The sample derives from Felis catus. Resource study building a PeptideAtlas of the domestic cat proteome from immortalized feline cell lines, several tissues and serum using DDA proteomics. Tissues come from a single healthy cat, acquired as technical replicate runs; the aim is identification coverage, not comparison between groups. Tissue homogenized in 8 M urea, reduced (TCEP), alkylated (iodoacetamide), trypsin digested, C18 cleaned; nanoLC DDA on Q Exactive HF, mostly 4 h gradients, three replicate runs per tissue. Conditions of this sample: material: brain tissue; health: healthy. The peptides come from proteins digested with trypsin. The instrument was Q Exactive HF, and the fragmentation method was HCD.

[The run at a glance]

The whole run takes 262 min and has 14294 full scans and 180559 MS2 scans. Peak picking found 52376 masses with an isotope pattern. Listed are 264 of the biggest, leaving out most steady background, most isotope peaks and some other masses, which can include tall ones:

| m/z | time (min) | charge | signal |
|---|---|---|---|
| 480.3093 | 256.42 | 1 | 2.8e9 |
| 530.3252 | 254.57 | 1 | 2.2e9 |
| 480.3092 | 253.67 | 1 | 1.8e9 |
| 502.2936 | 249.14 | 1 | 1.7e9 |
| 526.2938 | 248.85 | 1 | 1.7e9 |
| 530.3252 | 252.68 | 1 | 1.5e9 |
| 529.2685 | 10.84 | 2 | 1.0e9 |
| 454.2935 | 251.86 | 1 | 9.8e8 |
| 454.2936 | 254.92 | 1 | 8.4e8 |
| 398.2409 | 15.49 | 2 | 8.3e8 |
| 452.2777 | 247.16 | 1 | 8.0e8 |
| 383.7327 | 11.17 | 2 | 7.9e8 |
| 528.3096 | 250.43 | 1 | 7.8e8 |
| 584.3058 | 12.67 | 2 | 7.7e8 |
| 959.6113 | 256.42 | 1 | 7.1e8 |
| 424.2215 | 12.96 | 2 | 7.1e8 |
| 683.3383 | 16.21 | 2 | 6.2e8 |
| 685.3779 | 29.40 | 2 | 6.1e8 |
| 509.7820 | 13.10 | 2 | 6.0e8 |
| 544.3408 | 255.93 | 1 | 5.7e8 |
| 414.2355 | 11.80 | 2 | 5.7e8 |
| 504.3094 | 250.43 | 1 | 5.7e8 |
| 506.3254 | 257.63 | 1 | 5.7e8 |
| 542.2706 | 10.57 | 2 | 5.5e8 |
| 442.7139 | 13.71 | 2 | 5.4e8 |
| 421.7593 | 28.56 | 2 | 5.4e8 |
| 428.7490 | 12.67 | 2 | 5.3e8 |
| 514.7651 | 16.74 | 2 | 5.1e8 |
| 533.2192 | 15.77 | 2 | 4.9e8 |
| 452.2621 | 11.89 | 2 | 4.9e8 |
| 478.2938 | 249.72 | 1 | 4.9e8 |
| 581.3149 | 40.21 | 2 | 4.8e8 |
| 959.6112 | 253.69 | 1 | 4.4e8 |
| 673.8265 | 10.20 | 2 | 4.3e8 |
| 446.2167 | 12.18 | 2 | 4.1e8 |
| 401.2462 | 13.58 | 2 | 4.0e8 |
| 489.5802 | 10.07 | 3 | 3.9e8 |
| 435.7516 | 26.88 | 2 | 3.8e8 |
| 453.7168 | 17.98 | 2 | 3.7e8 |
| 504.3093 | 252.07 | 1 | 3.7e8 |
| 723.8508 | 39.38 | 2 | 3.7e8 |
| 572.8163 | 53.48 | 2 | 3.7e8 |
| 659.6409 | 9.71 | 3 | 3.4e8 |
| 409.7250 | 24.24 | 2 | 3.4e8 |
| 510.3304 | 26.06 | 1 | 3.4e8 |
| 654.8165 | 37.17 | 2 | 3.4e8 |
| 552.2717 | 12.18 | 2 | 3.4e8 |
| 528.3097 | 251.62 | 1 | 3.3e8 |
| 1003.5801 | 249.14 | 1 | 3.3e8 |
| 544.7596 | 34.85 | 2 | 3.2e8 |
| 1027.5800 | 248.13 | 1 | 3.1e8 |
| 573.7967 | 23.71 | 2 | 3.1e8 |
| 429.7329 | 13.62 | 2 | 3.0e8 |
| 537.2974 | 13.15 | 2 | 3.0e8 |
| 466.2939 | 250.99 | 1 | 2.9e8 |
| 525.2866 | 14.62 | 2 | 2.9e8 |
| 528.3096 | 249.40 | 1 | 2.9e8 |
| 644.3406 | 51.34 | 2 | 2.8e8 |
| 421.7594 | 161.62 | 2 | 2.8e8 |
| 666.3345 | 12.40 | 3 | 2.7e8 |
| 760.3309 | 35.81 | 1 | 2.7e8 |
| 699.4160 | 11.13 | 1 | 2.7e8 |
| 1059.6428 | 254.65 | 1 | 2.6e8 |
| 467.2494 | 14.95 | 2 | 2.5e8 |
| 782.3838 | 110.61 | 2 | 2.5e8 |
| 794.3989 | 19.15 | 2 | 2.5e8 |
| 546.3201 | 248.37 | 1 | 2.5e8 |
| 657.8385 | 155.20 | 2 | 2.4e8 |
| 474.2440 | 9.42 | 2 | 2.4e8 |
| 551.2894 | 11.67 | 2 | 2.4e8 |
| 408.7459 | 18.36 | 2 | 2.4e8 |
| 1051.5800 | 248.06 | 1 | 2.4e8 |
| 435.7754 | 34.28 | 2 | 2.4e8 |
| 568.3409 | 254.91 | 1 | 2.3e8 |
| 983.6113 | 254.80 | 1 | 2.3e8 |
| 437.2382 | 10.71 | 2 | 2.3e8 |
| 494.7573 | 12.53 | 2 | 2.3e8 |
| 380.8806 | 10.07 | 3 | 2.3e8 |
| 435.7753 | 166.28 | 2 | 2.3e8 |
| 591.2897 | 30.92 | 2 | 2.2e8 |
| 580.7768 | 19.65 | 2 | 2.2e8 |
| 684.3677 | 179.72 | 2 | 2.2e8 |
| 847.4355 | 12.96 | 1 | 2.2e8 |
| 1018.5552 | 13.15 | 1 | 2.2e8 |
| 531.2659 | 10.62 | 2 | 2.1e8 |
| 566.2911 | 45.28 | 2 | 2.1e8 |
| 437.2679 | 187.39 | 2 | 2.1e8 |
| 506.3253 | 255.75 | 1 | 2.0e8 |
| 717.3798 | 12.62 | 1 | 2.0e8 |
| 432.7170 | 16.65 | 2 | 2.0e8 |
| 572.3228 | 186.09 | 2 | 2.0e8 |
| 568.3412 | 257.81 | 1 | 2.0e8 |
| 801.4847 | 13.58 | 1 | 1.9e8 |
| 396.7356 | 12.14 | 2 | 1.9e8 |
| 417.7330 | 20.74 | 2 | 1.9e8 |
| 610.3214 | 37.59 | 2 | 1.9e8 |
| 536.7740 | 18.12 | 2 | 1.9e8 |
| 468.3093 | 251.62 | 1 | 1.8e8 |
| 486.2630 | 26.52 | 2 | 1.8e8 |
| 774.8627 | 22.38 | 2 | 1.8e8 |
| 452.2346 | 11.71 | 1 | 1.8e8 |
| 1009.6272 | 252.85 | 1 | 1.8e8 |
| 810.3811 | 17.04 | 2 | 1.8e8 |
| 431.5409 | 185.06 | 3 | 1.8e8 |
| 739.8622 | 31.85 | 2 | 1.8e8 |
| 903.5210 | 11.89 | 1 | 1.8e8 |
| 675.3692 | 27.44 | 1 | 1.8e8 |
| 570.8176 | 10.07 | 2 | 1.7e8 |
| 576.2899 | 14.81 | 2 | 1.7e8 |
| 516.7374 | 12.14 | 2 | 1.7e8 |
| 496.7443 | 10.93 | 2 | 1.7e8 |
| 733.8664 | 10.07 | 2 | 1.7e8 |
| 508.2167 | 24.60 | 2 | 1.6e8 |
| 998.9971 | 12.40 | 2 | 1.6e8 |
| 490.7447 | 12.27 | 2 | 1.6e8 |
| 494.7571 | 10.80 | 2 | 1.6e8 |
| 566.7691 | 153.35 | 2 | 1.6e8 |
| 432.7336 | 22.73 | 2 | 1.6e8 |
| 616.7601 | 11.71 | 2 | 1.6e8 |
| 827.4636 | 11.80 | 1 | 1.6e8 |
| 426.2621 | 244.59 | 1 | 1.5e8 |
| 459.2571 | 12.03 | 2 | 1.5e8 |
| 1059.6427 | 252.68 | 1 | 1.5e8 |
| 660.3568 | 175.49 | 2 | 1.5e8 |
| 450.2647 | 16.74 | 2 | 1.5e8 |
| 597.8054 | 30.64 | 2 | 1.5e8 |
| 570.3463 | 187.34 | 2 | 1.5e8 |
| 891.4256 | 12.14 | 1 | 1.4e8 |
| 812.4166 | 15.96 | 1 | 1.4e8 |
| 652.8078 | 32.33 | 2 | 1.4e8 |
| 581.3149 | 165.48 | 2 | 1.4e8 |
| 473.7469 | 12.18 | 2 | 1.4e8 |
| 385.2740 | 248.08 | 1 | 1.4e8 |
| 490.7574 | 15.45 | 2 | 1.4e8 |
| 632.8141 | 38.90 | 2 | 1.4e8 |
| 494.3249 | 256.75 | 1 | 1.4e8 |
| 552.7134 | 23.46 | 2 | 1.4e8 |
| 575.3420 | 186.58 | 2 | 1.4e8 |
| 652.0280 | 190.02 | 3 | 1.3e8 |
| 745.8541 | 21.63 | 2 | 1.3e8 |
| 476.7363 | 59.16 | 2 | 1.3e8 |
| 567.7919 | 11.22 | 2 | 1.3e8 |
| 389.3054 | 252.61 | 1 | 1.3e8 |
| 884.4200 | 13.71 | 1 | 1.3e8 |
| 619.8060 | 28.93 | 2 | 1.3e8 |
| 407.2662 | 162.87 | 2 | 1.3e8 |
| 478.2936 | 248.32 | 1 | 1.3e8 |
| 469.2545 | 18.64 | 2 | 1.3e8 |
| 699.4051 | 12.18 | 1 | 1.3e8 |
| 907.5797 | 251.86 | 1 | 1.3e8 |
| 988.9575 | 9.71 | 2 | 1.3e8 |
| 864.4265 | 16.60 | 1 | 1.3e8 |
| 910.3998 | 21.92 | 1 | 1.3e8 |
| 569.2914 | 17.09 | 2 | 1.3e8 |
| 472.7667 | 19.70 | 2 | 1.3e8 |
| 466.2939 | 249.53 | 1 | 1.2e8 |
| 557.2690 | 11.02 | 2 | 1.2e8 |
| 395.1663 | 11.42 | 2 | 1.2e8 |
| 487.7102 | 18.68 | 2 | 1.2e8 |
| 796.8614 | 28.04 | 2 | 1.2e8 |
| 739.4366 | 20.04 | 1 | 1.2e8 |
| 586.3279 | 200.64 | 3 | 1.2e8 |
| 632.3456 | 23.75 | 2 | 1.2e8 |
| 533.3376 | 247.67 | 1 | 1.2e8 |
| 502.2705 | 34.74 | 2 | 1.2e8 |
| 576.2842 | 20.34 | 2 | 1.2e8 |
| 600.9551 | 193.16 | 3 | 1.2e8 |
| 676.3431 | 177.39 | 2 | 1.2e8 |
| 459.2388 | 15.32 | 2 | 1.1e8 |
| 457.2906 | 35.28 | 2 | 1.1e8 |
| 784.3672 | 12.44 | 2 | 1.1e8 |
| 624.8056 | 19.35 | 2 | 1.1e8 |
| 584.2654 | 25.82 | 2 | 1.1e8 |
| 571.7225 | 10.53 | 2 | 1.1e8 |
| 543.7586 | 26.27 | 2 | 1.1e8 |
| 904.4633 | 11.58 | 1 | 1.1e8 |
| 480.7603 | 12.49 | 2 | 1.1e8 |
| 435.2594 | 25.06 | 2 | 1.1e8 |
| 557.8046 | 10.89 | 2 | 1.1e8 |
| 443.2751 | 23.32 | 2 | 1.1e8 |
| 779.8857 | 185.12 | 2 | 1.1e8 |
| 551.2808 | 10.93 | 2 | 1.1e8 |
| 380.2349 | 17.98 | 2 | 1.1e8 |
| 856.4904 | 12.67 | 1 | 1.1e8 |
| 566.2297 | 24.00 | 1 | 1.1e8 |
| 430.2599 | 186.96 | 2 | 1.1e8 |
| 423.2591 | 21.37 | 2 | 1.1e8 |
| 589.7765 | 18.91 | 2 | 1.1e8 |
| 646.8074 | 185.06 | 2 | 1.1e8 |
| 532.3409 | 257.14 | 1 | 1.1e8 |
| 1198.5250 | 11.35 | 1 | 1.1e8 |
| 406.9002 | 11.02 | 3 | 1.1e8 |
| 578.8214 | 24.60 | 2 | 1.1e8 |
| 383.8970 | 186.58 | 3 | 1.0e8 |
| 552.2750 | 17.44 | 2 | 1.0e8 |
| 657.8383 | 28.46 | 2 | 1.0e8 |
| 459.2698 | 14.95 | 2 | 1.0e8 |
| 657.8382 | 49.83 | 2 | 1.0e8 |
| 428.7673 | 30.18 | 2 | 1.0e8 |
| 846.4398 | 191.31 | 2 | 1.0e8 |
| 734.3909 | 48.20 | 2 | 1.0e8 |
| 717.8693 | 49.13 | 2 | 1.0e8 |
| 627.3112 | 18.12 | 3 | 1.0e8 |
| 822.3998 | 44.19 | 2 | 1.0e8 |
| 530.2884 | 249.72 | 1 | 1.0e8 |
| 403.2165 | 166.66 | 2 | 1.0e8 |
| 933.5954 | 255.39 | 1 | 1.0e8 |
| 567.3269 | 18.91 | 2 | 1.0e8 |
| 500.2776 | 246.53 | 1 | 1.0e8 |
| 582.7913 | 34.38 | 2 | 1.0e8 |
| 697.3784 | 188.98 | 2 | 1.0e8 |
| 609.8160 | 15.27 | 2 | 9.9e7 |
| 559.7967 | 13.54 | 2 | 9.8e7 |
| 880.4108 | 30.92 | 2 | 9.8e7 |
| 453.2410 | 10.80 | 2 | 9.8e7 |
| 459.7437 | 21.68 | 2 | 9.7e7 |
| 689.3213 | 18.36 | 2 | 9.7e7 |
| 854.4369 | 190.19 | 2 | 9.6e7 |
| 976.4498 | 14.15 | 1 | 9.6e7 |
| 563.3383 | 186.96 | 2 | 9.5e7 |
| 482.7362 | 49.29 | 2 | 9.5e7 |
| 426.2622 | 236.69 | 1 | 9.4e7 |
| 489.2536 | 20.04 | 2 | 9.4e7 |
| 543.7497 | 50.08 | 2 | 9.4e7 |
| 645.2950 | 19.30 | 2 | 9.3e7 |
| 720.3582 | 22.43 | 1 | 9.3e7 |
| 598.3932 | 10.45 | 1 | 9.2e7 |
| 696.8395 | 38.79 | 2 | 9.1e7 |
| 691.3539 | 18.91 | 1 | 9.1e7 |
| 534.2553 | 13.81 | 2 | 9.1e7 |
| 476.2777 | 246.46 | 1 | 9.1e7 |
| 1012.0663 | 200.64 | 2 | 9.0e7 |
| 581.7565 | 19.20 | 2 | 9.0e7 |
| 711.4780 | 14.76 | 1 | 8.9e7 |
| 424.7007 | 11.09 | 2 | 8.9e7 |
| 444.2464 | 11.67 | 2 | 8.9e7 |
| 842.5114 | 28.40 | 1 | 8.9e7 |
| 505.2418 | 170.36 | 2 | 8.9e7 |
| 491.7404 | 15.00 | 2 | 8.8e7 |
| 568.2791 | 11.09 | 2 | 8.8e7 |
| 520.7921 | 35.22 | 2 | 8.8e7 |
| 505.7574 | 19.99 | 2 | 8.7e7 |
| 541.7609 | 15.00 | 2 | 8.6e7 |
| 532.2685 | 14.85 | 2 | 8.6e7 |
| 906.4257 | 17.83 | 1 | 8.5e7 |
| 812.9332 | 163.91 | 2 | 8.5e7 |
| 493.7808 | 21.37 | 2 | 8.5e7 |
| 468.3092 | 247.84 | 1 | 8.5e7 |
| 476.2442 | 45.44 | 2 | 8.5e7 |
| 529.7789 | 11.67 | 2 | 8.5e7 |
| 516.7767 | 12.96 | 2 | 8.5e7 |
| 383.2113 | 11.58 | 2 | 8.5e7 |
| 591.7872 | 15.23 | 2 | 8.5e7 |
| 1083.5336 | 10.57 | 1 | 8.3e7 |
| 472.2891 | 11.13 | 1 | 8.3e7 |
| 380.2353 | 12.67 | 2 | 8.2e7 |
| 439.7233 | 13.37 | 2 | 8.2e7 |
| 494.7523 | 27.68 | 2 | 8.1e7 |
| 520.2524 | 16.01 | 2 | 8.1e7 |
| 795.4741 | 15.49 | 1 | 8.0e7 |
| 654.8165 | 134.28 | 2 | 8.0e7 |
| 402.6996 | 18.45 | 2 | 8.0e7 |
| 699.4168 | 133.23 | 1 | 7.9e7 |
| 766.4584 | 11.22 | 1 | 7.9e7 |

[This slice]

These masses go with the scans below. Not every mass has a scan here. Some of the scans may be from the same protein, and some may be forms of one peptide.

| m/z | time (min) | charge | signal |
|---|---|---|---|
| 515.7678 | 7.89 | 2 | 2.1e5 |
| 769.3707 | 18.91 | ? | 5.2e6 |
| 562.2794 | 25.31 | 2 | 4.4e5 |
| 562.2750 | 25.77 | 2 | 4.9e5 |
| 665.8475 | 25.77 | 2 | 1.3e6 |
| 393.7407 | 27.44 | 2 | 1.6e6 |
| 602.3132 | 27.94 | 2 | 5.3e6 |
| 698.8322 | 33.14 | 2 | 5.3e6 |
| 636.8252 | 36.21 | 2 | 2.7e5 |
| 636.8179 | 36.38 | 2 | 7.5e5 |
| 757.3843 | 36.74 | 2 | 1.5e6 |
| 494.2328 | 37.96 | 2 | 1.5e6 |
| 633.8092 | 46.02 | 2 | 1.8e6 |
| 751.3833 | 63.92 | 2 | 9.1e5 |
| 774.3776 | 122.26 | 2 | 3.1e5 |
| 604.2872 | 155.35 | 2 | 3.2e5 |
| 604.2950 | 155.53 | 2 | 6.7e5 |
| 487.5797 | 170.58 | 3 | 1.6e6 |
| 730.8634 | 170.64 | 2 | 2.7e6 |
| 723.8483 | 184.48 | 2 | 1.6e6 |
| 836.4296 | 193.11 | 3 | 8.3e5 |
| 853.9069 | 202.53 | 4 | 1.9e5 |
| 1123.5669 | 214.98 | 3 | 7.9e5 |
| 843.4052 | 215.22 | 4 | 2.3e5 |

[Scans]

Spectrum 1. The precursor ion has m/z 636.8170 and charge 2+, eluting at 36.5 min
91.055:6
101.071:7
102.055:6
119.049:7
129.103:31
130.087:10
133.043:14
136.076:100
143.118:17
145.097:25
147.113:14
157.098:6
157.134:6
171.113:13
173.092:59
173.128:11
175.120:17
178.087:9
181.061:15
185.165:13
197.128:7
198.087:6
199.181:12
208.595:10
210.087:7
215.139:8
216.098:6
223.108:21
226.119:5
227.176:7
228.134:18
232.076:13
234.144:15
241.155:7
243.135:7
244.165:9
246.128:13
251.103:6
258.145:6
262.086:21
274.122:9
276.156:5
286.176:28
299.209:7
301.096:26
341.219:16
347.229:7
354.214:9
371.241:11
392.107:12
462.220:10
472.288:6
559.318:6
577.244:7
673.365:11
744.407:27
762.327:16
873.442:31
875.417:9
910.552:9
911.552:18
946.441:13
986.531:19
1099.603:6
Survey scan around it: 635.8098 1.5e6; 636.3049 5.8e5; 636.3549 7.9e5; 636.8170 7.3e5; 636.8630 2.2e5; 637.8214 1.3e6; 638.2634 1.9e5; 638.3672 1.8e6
ID: GLGVALGQDGEEK (confidence 90%)
Protein: EF-hand domain-containing protein (SLC25A24, A0ABI7Y9C3)
Peak annotations:
y1	147.113
y2	276.156
y4	462.220
y5	577.244
y7	762.327
y8	875.417
y9	946.441
b2	171.113
b3	228.134
y1-18	129.103
y1-17	130.087
y2-18	258.145
a2	143.118
immonium Q	101.071
immonium E	102.055
Probably mixed in: TALLEANSTPVR, 2+, precursor 636.35. Ions: b2 173.092, y1 175.120, b3 286.176, y3 371.241, y4 472.288, y5 559.318, y6 673.365, y8 873.442, y9 986.531

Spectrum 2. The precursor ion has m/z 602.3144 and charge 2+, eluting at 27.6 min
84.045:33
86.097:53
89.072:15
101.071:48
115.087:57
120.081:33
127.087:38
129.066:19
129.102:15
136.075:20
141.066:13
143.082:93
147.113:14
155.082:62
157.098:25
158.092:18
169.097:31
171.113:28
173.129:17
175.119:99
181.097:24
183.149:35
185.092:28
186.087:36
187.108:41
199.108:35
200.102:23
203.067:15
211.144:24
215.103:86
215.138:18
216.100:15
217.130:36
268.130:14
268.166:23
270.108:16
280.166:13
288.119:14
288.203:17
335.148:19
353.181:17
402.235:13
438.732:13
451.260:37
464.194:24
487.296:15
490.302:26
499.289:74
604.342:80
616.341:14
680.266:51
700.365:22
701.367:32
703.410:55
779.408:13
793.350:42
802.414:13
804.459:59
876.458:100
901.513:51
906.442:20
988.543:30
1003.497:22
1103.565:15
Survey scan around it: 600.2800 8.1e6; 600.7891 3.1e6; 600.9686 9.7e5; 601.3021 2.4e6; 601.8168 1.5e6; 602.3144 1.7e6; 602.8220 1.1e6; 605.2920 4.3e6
ID: AAGQPYEQLAR (confidence 99%)
Protein: Cyclin G associated kinase (GAK, A0ABI7VUM1)
Peak annotations:
y1	175.119
y4	487.296
y5	616.341
y6	779.408
y7	876.458
y7^2+	438.732
b2	143.082
b3	200.102
y1-17	158.092
a2	115.087
immonium E-18	84.045
immonium L/I	86.097
immonium Q	101.071
immonium Y	136.075
Probably mixed in: VDSPTVNTTLR, 2+, precursor 601.82. Ions: b2 215.103, y2 288.203, y4 490.302, y5 604.342, y6 703.410, y7 804.459, y8 901.513, y9 988.543, y10 1103.565

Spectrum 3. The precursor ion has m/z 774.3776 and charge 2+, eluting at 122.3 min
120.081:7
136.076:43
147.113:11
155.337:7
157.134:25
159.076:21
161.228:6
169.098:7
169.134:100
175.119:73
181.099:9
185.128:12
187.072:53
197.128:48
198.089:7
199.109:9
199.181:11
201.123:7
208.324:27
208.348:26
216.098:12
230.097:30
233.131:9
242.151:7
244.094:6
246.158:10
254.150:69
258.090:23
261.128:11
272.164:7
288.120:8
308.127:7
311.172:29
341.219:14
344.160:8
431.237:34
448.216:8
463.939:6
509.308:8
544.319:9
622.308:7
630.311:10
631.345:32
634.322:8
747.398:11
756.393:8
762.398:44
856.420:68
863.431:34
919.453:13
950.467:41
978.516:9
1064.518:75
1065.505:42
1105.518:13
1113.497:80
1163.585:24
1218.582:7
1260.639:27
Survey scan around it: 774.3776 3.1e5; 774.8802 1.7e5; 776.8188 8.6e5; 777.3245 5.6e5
ID: GETPVNSTMSIGQAR (confidence 99%)
Protein: Guanine nucleotide-binding protein subunit gamma (A0ABI8ARR9)
Peak annotations:
y1	175.119
y2	246.158
y4	431.237
y5	544.319
y6	631.345
y7	762.398
y8	863.431
y9	950.467
y10	1064.518
y11	1163.585
y12	1260.639
b2	187.072
b3	288.120
y12-17^2+	622.308
a2	159.076
int(PVN)	311.172

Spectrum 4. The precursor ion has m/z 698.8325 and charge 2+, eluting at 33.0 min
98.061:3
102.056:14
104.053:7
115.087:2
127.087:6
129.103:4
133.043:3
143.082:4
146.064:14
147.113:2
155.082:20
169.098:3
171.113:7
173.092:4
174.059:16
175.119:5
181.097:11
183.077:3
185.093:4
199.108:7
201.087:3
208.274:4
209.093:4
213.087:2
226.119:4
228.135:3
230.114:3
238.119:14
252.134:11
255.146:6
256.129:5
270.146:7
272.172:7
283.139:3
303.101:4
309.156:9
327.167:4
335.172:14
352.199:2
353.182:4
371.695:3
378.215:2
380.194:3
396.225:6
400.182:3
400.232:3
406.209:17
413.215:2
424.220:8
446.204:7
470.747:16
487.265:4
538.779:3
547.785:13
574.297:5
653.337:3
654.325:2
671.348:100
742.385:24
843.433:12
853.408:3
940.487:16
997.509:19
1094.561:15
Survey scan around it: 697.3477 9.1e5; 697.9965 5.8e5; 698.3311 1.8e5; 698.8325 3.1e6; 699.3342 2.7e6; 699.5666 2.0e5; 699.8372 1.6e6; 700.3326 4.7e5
ID: (ac)-MEPGPTAPSSGAPR (confidence 99%)
Protein: Solute carrier family 12 member 2 (SLC12A2, A0ABI7YV03)
Peak annotations:
y1	175.119
y2	272.172
y4	400.232
y5	487.265
y6	574.297
y7	671.348
y8	742.385
y8^2+	371.695
y9	843.433
y10	940.487
y10^2+	470.747
y11	997.509
y12	1094.561
y12^2+	547.785
b1	174.059
b2	303.101
y2-17	255.146
y7-18	653.337
y7-17	654.325
y9-18^2+	413.215
y12-18^2+	538.779
a1	146.064
int(PG-28)	127.087
int(PG)	155.082
int(AP)	169.098
int(PT-28)	171.113
int(TA)	173.092
int(PT-18)	181.097
int(PS)	185.093
int(PT)	199.108
int(GAP)	226.119
int(GPT-18)	238.119
int(PGP)	252.134
int(GPT)	256.129
int(PTA)	270.146
int(GPTA)	327.167
int(PGPT)	353.182
int(PSSGA)	400.182
int(PGPTA)	424.220
immonium E	102.056
immonium M	104.053

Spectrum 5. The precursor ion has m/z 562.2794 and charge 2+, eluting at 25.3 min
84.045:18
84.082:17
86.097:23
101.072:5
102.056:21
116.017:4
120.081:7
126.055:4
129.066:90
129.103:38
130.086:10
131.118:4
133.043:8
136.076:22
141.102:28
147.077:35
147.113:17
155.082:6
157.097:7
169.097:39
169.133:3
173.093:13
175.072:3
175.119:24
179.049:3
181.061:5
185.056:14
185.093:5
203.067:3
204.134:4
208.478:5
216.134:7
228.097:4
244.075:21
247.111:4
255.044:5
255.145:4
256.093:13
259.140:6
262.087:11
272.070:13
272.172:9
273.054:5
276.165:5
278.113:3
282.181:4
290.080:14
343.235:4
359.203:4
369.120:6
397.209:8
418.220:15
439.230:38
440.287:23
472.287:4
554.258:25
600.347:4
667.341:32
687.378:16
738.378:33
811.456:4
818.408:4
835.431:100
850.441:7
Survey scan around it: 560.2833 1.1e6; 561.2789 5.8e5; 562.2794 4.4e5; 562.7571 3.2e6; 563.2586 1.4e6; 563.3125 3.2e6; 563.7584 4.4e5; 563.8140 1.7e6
ID: DSAYSQLSPR (confidence 99%)
Protein: ELFN1/ELFN2 fibronectin type-III domain-containing protein (ELFN2, A0ABI7ZC82)
Peak annotations:
y1	175.119
y2	272.172
y3	359.203
y4	472.287
y5	600.347
y6	687.378
y7	850.441
b2	203.067
y2-17	255.145
b2-18	185.056
b3-18	256.093
a2	175.072
immonium Q-17	84.045
immonium L/I	86.097
immonium Q	101.072
immonium Y	136.076

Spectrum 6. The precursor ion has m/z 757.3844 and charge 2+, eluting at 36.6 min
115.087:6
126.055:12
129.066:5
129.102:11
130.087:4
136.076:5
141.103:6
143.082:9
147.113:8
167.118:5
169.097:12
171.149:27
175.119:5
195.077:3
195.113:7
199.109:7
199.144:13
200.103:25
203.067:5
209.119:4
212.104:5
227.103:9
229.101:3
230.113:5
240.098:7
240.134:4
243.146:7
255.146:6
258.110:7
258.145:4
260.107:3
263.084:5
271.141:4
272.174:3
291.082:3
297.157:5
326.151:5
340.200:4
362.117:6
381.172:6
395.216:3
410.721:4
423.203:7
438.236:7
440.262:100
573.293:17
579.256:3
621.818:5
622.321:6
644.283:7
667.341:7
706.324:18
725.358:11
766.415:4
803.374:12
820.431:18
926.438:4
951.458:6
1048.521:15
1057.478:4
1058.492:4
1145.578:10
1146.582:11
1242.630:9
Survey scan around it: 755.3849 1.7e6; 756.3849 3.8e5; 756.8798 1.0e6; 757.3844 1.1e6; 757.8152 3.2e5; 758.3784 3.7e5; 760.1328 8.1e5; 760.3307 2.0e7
ID: AAGAPPPMPAPDPAPR via the M+1 peak (confidence 99%)
Protein: ASPSCR1 tether for SLC2A4, UBX domain containing (ASPSCR1, A0ABI7Y162)
Peak annotations:
y1	175.119
y2	272.174
y4	440.262
y8	820.431
y8^2+	410.721
y10	1048.521
y11	1145.578
y11^2+	573.293
y12	1242.630
y12^2+	621.818
b2	143.082
b3	200.103
b4	271.141
y2-17	255.146
a2	115.087
a4	243.146
int(AG)	129.066
int(AP-28)	141.103
int(PP-28)	167.118
int(AP)	169.097
int(PP)	195.113
int(PM)	229.101
int(AGAP)	297.157
int(PPM)	326.151
int(PPPM)	423.203
y12^2+ isotope	622.321
y11 isotope	1146.582

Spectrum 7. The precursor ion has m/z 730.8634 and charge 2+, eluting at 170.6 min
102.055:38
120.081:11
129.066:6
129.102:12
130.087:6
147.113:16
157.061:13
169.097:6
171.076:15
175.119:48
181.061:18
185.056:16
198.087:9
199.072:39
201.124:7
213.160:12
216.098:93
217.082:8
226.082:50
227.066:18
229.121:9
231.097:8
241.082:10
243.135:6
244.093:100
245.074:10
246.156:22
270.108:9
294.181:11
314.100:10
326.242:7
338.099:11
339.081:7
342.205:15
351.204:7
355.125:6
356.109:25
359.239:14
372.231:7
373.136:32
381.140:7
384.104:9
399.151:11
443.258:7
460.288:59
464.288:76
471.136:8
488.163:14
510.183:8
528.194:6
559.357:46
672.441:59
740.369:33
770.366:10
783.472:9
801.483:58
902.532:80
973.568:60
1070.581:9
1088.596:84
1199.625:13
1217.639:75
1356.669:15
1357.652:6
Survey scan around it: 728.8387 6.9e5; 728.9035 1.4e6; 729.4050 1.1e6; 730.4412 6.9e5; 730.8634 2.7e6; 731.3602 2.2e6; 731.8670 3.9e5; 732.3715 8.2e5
ID: NEEDATELVTLAR (confidence 99%)
Protein: Ubiquitin-like modifier-activating enzyme 1 (UBA1, A0ABI7WAR7)
Peak annotations:
y1	175.119
y2	246.156
y3	359.239
y4	460.288
y5	559.357
y6	672.441
y7	801.483
y8	902.532
y9	973.568
y10	1088.596
y11	1217.639
b2	244.093
b3	373.136
b4	488.163
y4-17	443.258
y7-18	783.472
y10-18	1070.581
y11-18	1199.625
b2-18	226.082
b2-17	227.066
b3-18	355.125
b3-17	356.109
b4-17	471.136
a2	216.098
int(VT)	201.124
int(LV)	213.160
int(TE)	231.097
int(EL)	243.135
int(ELV)	342.205
immonium E	102.055

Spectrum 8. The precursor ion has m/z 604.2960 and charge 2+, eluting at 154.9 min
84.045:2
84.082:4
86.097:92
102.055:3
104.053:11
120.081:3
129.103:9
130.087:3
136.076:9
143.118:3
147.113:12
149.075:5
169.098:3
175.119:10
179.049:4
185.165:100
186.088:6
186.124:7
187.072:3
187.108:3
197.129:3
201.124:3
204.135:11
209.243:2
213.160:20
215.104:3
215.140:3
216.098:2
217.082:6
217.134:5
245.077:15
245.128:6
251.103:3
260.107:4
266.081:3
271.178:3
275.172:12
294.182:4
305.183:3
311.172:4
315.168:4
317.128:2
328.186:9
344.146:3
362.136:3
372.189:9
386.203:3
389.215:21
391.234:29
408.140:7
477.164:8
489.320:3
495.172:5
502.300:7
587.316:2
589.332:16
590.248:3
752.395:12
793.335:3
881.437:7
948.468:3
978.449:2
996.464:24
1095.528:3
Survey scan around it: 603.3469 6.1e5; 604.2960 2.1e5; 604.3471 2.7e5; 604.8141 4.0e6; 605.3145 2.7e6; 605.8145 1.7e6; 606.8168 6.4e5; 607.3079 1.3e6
ID: MQAQAMLEGTK (confidence 45%) or KMM(ox)TDVPANGK (confidence 5%)
The evidence is split between these peptides.
Protein: EF-hand domain-containing protein (SLC25A24, A0ABI7Y9C3), if the peptide is right
Peak annotations for the leading candidate:
y1	147.113
y3	305.183
y9	948.468
b2	260.107
y1-18	129.103
y1-17	130.087
immonium E-18	84.045
immonium K-17	84.082
immonium L/I	86.097
immonium E	102.055
immonium M	104.053
Probably mixed in: LVDEYSLNAGK, 2+, precursor 604.81. Ions: y2 204.135, b2 213.160, y3 275.172, b3 328.186, y4 389.215, y5 502.300, y6 589.332, y7 752.395, y8 881.437, y9 996.464, y10 1095.528

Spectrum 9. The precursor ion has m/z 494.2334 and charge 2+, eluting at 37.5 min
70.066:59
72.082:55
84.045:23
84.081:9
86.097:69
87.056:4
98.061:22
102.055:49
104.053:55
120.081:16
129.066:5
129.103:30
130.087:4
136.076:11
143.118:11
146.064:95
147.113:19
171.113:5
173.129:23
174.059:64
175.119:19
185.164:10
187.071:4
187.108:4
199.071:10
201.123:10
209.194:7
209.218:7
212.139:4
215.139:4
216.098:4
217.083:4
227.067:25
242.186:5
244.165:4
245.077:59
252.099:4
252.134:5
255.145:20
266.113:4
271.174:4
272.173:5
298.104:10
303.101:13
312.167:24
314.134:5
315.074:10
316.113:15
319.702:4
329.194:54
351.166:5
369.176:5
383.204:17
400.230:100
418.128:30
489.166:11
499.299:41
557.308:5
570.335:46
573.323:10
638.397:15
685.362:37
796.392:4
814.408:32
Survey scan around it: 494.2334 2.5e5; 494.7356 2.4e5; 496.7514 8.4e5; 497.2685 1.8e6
ID: (ac)-MEDAVAGPR (confidence 99%)
Protein: Calcipressin-1 (CLIC2, A0ABI7Y1C5)
Peak annotations:
y1	175.119
y2	272.173
y3	329.194
y4	400.230
y5	499.299
y6	570.335
y7	685.362
y8	814.408
b1	174.059
b2	303.101
b3	418.128
b4	489.166
y2-17	255.145
y3-17	312.167
y4-17	383.204
y8-18	796.392
a1	146.064
int(AG)	129.066
int(AV-28)	143.118
int(AV)	171.113
int(DA)	187.071
int(ED-28)	217.083
int(ED-18)	227.067
int(ED)	245.077
int(EDA-18)	298.104
int(EDA)	316.113
immonium P	70.066
immonium V	72.082
immonium E-18	84.045
immonium E	102.055
immonium M	104.053

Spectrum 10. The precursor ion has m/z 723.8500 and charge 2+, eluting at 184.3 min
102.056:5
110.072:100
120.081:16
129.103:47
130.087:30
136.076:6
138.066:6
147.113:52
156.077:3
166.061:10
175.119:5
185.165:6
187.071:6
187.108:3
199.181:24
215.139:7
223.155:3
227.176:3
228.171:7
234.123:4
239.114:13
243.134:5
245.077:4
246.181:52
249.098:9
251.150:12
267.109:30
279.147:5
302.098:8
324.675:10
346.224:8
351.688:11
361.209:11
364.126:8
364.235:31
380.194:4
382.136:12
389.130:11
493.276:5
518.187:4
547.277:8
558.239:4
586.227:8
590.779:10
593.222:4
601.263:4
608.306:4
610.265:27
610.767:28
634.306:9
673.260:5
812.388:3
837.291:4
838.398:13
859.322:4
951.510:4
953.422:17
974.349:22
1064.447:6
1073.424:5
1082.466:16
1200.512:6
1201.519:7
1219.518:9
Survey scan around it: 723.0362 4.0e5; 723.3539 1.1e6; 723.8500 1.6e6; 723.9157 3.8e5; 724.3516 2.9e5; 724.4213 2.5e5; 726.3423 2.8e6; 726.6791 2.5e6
ID: unknown

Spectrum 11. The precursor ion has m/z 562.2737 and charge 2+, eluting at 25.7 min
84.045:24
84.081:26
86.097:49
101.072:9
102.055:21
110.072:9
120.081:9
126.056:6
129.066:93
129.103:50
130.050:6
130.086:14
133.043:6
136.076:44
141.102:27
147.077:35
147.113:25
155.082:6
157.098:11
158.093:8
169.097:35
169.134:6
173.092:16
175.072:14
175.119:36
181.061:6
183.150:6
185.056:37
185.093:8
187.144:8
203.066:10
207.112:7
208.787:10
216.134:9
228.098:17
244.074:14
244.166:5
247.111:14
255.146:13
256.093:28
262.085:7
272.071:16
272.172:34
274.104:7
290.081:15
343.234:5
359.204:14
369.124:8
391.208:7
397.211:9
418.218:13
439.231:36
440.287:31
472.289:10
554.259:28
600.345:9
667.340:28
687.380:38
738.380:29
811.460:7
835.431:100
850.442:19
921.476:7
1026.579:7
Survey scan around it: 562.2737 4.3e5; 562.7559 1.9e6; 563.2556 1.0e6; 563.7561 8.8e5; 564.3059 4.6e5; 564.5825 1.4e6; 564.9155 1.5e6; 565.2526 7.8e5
The same precursor as scan 5 and at about the same time. The peaks in common include that scan's b2, y1, y2, y3, y4, y5, y6 and y7.
ID: DSAYSQLSPR (confidence 99%)
Protein: ELFN1/ELFN2 fibronectin type-III domain-containing protein (ELFN2, A0ABI7ZC82)
Peak annotations:
y1	175.119
y2	272.172
y3	359.204
y4	472.289
y5	600.345
y6	687.380
y7	850.442
y8	921.476
b2	203.066
b3	274.104
y1-17	158.093
y2-17	255.146
b2-18	185.056
b3-18	256.093
a2	175.072
immonium Q-17	84.045
immonium L/I	86.097
immonium Q	101.072
immonium Y	136.076

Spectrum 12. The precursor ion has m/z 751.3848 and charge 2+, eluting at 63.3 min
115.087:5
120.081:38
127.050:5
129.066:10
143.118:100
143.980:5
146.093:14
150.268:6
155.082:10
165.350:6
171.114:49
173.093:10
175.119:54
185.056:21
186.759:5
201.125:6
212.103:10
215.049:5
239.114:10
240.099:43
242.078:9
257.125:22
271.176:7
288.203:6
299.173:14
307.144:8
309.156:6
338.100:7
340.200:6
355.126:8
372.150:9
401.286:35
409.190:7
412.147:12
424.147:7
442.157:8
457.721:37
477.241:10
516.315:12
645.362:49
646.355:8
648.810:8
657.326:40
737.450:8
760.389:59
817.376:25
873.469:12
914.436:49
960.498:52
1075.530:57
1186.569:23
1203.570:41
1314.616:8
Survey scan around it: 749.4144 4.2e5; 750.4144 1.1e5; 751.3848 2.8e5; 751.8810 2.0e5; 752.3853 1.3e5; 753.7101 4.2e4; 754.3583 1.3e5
ID: AVQQDSLDEDLIR (confidence 99%)
Protein: Ubiquitin-like modifier-activating enzyme 1 (UBA1, A0ABI7WAR7)
Peak annotations:
y1	175.119
y2	288.203
y3	401.286
y4	516.315
y5	645.362
y6	760.389
y7	873.469
y8	960.498
y9	1075.530
y10	1203.570
b2	171.114
b3	299.173
y10-17	1186.569
y11-17	1314.616
y11-18^2+	657.326
a2	143.118
a3	271.176
int(SL)	201.125
int(QQ)	257.125
int(QQD)	372.150

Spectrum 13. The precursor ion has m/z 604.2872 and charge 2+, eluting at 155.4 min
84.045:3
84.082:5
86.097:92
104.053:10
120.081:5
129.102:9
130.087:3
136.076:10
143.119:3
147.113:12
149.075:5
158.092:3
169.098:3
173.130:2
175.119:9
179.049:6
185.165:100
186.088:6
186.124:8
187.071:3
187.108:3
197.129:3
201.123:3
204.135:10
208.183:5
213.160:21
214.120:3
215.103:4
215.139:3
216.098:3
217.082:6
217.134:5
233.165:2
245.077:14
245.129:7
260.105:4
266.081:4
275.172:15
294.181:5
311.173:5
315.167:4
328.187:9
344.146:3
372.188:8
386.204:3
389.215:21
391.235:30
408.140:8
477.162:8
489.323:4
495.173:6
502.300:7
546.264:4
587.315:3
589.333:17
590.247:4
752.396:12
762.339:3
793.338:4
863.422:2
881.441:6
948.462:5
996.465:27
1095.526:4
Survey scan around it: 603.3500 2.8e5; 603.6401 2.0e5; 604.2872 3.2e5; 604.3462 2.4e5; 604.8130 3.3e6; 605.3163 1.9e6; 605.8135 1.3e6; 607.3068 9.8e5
ID: MQAQAMLEGTK (confidence 40%)
Protein: EF-hand domain-containing protein (SLC25A24, A0ABI7Y9C3), if the peptide is right
Peak annotations:
y1	147.113
b2	260.105
y1-18	129.102
y1-17	130.087
immonium E-18	84.045
immonium K-17	84.082
immonium L/I	86.097
immonium M	104.053
Probably mixed in: LVDEYSLNAGK, 2+, precursor 604.81. Ions: y2 204.135, b2 213.160, y3 275.172, b3 328.187, y4 389.215, y5 502.300, y6 589.333, y7 752.396, y8 881.441, y9 996.465, y10 1095.526

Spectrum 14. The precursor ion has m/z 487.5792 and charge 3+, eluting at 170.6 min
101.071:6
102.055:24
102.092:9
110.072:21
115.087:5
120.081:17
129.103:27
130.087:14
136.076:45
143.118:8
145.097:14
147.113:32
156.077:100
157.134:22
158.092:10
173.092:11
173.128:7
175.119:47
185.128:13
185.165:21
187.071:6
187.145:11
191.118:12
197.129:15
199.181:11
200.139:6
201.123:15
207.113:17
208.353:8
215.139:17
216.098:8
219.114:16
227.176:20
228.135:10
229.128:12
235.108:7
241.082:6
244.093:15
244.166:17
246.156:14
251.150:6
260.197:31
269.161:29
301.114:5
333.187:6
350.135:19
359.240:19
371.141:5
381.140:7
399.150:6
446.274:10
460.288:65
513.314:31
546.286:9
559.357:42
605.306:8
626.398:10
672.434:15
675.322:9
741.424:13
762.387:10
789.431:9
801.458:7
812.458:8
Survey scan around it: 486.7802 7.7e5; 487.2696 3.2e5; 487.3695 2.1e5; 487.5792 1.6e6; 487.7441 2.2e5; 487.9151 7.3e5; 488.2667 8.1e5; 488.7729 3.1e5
Same neutral mass as scan 7, at another charge and at about the same time. Shared peaks include scan 7's b2, y1, y2, y3, y4 and y5.
ID: NEEDATELVTLAR (confidence 99%)
Protein: Ubiquitin-like modifier-activating enzyme 1 (UBA1, A0ABI7WAR7)
Peak annotations:
y1	175.119
y2	246.156
y3	359.240
y4	460.288
y5	559.357
b2	244.093
y1-17	158.092
y2-17	229.128
a2	216.098
immonium E	102.055
Probably mixed in: YADLPGIAR, 2+, precursor 488.27. Ions: b2 235.108, b3 350.135, y5 513.314, y6 626.398, y7 741.424, y8 812.458

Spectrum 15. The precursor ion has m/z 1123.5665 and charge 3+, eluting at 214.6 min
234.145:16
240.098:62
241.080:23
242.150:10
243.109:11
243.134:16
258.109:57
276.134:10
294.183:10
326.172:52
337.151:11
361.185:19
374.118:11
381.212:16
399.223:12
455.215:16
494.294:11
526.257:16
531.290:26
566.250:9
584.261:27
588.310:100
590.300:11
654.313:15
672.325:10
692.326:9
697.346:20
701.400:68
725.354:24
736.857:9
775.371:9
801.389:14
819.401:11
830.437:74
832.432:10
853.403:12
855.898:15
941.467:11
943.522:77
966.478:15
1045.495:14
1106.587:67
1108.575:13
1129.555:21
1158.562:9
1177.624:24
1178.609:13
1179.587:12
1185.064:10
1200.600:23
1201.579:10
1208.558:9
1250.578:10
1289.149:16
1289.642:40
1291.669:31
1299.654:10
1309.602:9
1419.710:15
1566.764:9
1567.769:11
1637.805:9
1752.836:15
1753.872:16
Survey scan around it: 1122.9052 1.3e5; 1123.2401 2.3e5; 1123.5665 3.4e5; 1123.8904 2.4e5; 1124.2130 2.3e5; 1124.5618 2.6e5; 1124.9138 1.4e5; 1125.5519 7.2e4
ID: SPLTIC(cam)FPEYTGPSAFTEAVAYIQAQYESK (confidence 90%)
Protein: a variant or close relative of Guanine nucleotide-binding protein G(o) subunit alpha (GNAO1, A0ABI7W0X8)
Peak annotations:
y2	234.145
y4	526.257
y5	654.313
y6	725.354
y7	853.403
y8	966.478
y9	1129.555
y10	1200.600
y11	1299.654
b4	399.223
b6	672.325
b7	819.401
b9	1045.495
b10	1208.558
b11	1309.602
b4-18	381.212
b5-18	494.294
b7-18	801.389

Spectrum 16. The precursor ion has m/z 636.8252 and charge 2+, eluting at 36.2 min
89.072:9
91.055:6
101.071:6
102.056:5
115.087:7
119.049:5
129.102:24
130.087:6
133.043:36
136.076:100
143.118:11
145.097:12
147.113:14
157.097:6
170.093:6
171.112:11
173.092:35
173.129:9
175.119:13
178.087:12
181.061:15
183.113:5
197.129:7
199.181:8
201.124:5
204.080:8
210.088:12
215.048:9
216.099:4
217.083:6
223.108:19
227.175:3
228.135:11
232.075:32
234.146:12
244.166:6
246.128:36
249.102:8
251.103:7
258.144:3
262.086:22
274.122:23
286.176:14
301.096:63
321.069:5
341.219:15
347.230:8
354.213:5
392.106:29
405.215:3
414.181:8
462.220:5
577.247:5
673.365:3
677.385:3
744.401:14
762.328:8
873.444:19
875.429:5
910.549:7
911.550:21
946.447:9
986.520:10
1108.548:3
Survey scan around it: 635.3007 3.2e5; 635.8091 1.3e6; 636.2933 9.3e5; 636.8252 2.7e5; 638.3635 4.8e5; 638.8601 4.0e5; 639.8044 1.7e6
Same precursor as scan 1 and at about the same time. Recurring here: scan 1's b2, b3, y1, y4, y5, y7 and y9.
ID: GLGVALGQDGEEK (confidence 90%)
Protein: EF-hand domain-containing protein (SLC25A24, A0ABI7Y9C3)
Peak annotations:
y1	147.113
y4	462.220
y5	577.247
y7	762.328
y9	946.447
b2	171.112
b3	228.135
y1-18	129.102
y1-17	130.087
y2-18	258.144
a2	143.118
immonium Q	101.071
immonium E	102.056
Probably mixed in: TALLEANSTPVR, 2+, precursor 636.35. Ions: b2 173.092, y1 175.119, b3 286.176, y6 673.365, y7 744.401, y8 873.444

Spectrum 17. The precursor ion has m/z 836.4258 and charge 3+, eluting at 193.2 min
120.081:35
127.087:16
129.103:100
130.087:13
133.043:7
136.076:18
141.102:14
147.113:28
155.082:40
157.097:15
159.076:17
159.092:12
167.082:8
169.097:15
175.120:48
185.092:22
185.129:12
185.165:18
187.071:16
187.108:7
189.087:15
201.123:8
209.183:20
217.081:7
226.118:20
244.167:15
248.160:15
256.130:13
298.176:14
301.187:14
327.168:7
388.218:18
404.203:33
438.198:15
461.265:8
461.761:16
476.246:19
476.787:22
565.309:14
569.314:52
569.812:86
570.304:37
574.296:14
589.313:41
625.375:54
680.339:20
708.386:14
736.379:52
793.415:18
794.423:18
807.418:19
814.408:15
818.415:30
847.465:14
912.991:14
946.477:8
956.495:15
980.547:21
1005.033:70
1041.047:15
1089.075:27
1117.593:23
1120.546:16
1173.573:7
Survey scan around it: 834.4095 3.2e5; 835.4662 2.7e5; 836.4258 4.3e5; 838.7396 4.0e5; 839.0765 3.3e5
ID: (pyro)-QLLHNFPPDQLTSSGAPFWSGPK (confidence 99%)
Protein: Ubiquitin-like modifier-activating enzyme 1 (UBA1, A0ABI7WAR7)
Peak annotations:
y1	147.113
y2	244.167
y3	301.187
y4	388.218
y5	574.296
y7	818.415
y9	946.477
y11	1120.546
b5	589.313
b6	736.379
b10	1173.573
y1-18	129.103
y1-17	130.087
a6	708.386
int(GAP)	226.118
int(PPDQ)	438.198
immonium F	120.081
immonium W	159.092

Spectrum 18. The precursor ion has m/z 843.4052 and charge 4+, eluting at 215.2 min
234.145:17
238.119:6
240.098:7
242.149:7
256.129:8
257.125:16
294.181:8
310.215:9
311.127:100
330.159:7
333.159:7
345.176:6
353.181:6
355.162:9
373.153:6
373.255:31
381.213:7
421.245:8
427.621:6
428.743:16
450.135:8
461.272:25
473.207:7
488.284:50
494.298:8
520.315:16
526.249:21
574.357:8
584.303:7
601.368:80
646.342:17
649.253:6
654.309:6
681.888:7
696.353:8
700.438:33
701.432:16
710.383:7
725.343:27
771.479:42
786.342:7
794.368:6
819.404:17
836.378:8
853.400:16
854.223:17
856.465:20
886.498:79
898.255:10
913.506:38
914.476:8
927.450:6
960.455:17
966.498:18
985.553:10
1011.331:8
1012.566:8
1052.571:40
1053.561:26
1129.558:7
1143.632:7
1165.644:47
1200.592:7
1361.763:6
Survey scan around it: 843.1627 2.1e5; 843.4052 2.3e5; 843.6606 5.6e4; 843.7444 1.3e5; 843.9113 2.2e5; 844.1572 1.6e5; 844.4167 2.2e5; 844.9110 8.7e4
ID: SPLTIC(cam)FPEYTGPSAFTEAVAYIQAQYESK via the M+2 peak (confidence 90%)
Protein: a variant or close relative of Guanine nucleotide-binding protein G(o) subunit alpha (GNAO1, A0ABI7W0X8)
Peak annotations:
y2	234.145
y4	526.249
y5	654.309
y6	725.343
y7	853.400
y8	966.498
y9	1129.558
y10	1200.592
b7	819.404
y3-18	345.176
y7-17	836.378
b4-18	381.213
b5-18	494.298

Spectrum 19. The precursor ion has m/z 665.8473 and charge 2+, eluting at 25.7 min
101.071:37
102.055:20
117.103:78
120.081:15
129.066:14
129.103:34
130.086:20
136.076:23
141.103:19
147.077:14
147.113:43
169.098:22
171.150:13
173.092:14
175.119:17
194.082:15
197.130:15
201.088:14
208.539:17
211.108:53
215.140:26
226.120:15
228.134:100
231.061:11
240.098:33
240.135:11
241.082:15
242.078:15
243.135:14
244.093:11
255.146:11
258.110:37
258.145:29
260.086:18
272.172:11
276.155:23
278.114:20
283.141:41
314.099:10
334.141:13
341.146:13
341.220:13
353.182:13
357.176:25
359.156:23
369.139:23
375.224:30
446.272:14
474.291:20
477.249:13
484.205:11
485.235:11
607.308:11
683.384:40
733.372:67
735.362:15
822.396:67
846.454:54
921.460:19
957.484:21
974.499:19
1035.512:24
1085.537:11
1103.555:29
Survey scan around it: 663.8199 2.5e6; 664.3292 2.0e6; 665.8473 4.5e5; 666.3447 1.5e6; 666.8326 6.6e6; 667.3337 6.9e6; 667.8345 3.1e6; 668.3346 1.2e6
ID: VQEQLGSDVVEK (confidence 99%)
Protein: Phosphomannomutase (PMM2, A0ABI7WPV6)
Peak annotations:
y1	147.113
y2	276.155
y3	375.224
y4	474.291
y7	733.372
y8	846.454
y10	1103.555
b2	228.134
b3	357.176
b4	485.235
y1-18	129.103
y1-17	130.086
y2-18	258.145
y9-17	957.484
y10-18	1085.537
y11-18^2+	607.308
b2-17	211.108
immonium Q	101.071
immonium E	102.055
Probably mixed in: DGSVQYPVSQPR, 2+, precursor 666.83. Ions: y1 175.119, b3 260.086, y2 272.172, b4 359.156, y6 683.384, y8 974.499

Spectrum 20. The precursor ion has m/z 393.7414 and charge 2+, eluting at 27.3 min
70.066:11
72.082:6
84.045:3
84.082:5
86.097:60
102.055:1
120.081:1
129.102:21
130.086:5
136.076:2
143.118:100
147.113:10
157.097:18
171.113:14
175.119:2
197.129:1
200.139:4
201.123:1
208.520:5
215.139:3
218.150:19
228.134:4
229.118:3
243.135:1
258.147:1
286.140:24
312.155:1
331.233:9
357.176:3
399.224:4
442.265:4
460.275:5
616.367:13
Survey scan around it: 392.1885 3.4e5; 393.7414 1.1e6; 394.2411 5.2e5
ID: GLGVEIAK (confidence 95%)
Protein: Ubiquitin-like modifier-activating enzyme 1 (UBA1, A0ABI7WAR7)
Peak annotations:
y1	147.113
y2	218.150
y3	331.233
y4	460.275
y6	616.367
b2	171.113
b3	228.134
y1-18	129.102
y1-17	130.086
y2-17	201.123
y4-18	442.265
a2	143.118
a3	200.139
int(GV)	157.097
int(EI-28)	215.139
int(VE)	229.118
int(EI)	243.135
int(GVE)	286.140
int(LGVE)	399.224
immonium V	72.082
immonium E-18	84.045
immonium K-17	84.082
immonium L/I	86.097
immonium E	102.055

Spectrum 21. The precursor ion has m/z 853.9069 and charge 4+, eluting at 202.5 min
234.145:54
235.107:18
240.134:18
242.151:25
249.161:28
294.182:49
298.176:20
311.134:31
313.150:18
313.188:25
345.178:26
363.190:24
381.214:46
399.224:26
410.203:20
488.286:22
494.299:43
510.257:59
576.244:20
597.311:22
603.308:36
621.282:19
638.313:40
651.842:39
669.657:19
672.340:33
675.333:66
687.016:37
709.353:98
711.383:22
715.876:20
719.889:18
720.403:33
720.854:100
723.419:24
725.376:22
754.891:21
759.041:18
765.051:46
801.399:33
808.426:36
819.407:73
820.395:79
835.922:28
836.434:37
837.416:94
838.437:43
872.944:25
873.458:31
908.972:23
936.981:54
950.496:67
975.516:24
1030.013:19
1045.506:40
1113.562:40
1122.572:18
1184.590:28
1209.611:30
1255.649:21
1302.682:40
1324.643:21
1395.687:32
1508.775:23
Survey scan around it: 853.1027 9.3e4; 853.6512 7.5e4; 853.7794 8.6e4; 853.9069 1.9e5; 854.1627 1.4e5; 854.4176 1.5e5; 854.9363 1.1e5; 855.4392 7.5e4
ID: SPLTIC(cam)FPEYTGPNTYEDAAAYIQAQFESK via the M+1 peak (confidence 90%) or SPLTIC(cam)FPEYTGPN(deam)TYEDAAAYIQAQFESK (confidence 10%)
A deamidated peptide is hard to tell from a heavier isotope of the unmodified one.
Protein: Guanine nucleotide-binding protein G(o) subunit alpha (GNAO1, A0ABI7W0X8)
Peak annotations for the leading candidate:
y2	234.145
y3	363.190
y4	510.257
y5	638.313
y6	709.353
y7	837.416
y8	950.496
y9	1113.562
y10	1184.590
y11	1255.649
b3	298.176
b4	399.224
b6	672.340
b7	819.407
b9	1045.506
y3-18	345.178
y5-17	621.282
y7-17	820.395
y7-18^2+	410.203
b4-18	381.214
b5-18	494.299
b7-18	801.399
int(AY)	235.107
int(IQ)	242.151
int(PNT)	313.150
int(IQA)	313.188

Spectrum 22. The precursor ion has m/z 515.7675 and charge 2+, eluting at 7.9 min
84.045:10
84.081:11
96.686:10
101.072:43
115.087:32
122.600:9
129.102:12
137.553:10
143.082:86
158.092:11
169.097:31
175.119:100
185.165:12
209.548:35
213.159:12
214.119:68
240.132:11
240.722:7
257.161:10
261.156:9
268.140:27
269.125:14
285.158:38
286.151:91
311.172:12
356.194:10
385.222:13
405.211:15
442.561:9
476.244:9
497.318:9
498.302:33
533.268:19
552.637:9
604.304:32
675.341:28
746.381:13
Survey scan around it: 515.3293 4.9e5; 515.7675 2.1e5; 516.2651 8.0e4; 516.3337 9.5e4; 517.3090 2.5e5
ID: AAAAAAAGAGSGGK (confidence 99%)
Protein: Solute carrier family 12 member 2 (SLC12A2, A0ABI7YV03)
Peak annotations:
y3	261.156
y5	405.211
y6	476.244
y7	533.268
y8	604.304
y9	675.341
y10	746.381
b2	143.082
b3	214.119
b4	285.158
b5	356.194
y1-18	129.102
a2	115.087
a4	257.161
immonium K-17	84.081

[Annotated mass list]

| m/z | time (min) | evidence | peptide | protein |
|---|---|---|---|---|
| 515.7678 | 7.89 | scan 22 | AAAAAAAGAGSGGK | SLC12A2 |
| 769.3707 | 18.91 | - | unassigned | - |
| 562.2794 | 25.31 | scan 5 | DSAYSQLSPR | ELFN2 |
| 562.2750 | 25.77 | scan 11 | DSAYSQLSPR | ELFN2 |
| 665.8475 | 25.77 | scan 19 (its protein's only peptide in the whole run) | VQEQLGSDVVEK | PMM2 (rests on one peptide) |
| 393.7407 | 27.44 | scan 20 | GLGVEIAK | UBA1 |
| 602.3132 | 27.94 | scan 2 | AAGQPYEQLAR | GAK |
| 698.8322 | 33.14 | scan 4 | (ac)-MEPGPTAPSSGAPR | SLC12A2 |
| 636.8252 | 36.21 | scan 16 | GLGVALGQDGEEK | SLC25A24 |
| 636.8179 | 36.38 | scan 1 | GLGVALGQDGEEK | SLC25A24 |
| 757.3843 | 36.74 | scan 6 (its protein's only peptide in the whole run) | AAGAPPPMPAPDPAPR via the M+1 peak | ASPSCR1 (rests on one peptide) |
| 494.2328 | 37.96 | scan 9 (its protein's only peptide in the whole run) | (ac)-MEDAVAGPR | CLIC2 (rests on one peptide) |
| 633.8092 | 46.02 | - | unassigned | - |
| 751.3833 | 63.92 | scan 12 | AVQQDSLDEDLIR | UBA1 |
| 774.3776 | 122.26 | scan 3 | GETPVNSTMSIGQAR | Guanine nucleotide-binding protein subunit gamma (A0ABI8ARR9) |
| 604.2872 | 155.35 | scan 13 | MQAQAMLEGTK (only a guess) | SLC25A24, if the peptide is right |
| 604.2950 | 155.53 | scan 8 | MQAQAMLEGTK (only a guess) | SLC25A24, if the peptide is right |
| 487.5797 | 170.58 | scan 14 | NEEDATELVTLAR | UBA1 |
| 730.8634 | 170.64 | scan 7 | NEEDATELVTLAR | UBA1 |
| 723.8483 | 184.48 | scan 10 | unassigned | - |
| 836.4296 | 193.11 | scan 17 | (pyro)-QLLHNFPPDQLTSSGAPFWSGPK | UBA1 |
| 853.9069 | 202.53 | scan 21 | SPLTIC(cam)FPEYTGPNTYEDAAAYIQAQFESK via the M+1 peak | GNAO1 |
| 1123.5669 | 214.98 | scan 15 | SPLTIC(cam)FPEYTGPSAFTEAVAYIQAQYESK | a variant or close relative of GNAO1 |
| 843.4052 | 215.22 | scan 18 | SPLTIC(cam)FPEYTGPSAFTEAVAYIQAQYESK via the M+2 peak | a variant or close relative of GNAO1 |

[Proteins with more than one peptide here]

- Scans 4 and 22: 2 peptides of Solute carrier family 12 member 2 (SLC12A2, A0ABI7YV03). These scans cover residues 1-14 and 93-106 of its 1204 residues.
- Scans 7, 12, 14, 17 and 20: 4 peptides of Ubiquitin-like modifier-activating enzyme 1 (UBA1, A0ABI7WAR7). These scans cover residues 96-103, 365-377, 386-398 and 738-760 of its 1072 residues.
- Scans 15, 18 and 21: 2 peptides of Guanine nucleotide-binding protein G(o) subunit alpha (GNAO1, A0ABI7W0X8) or of its close relatives.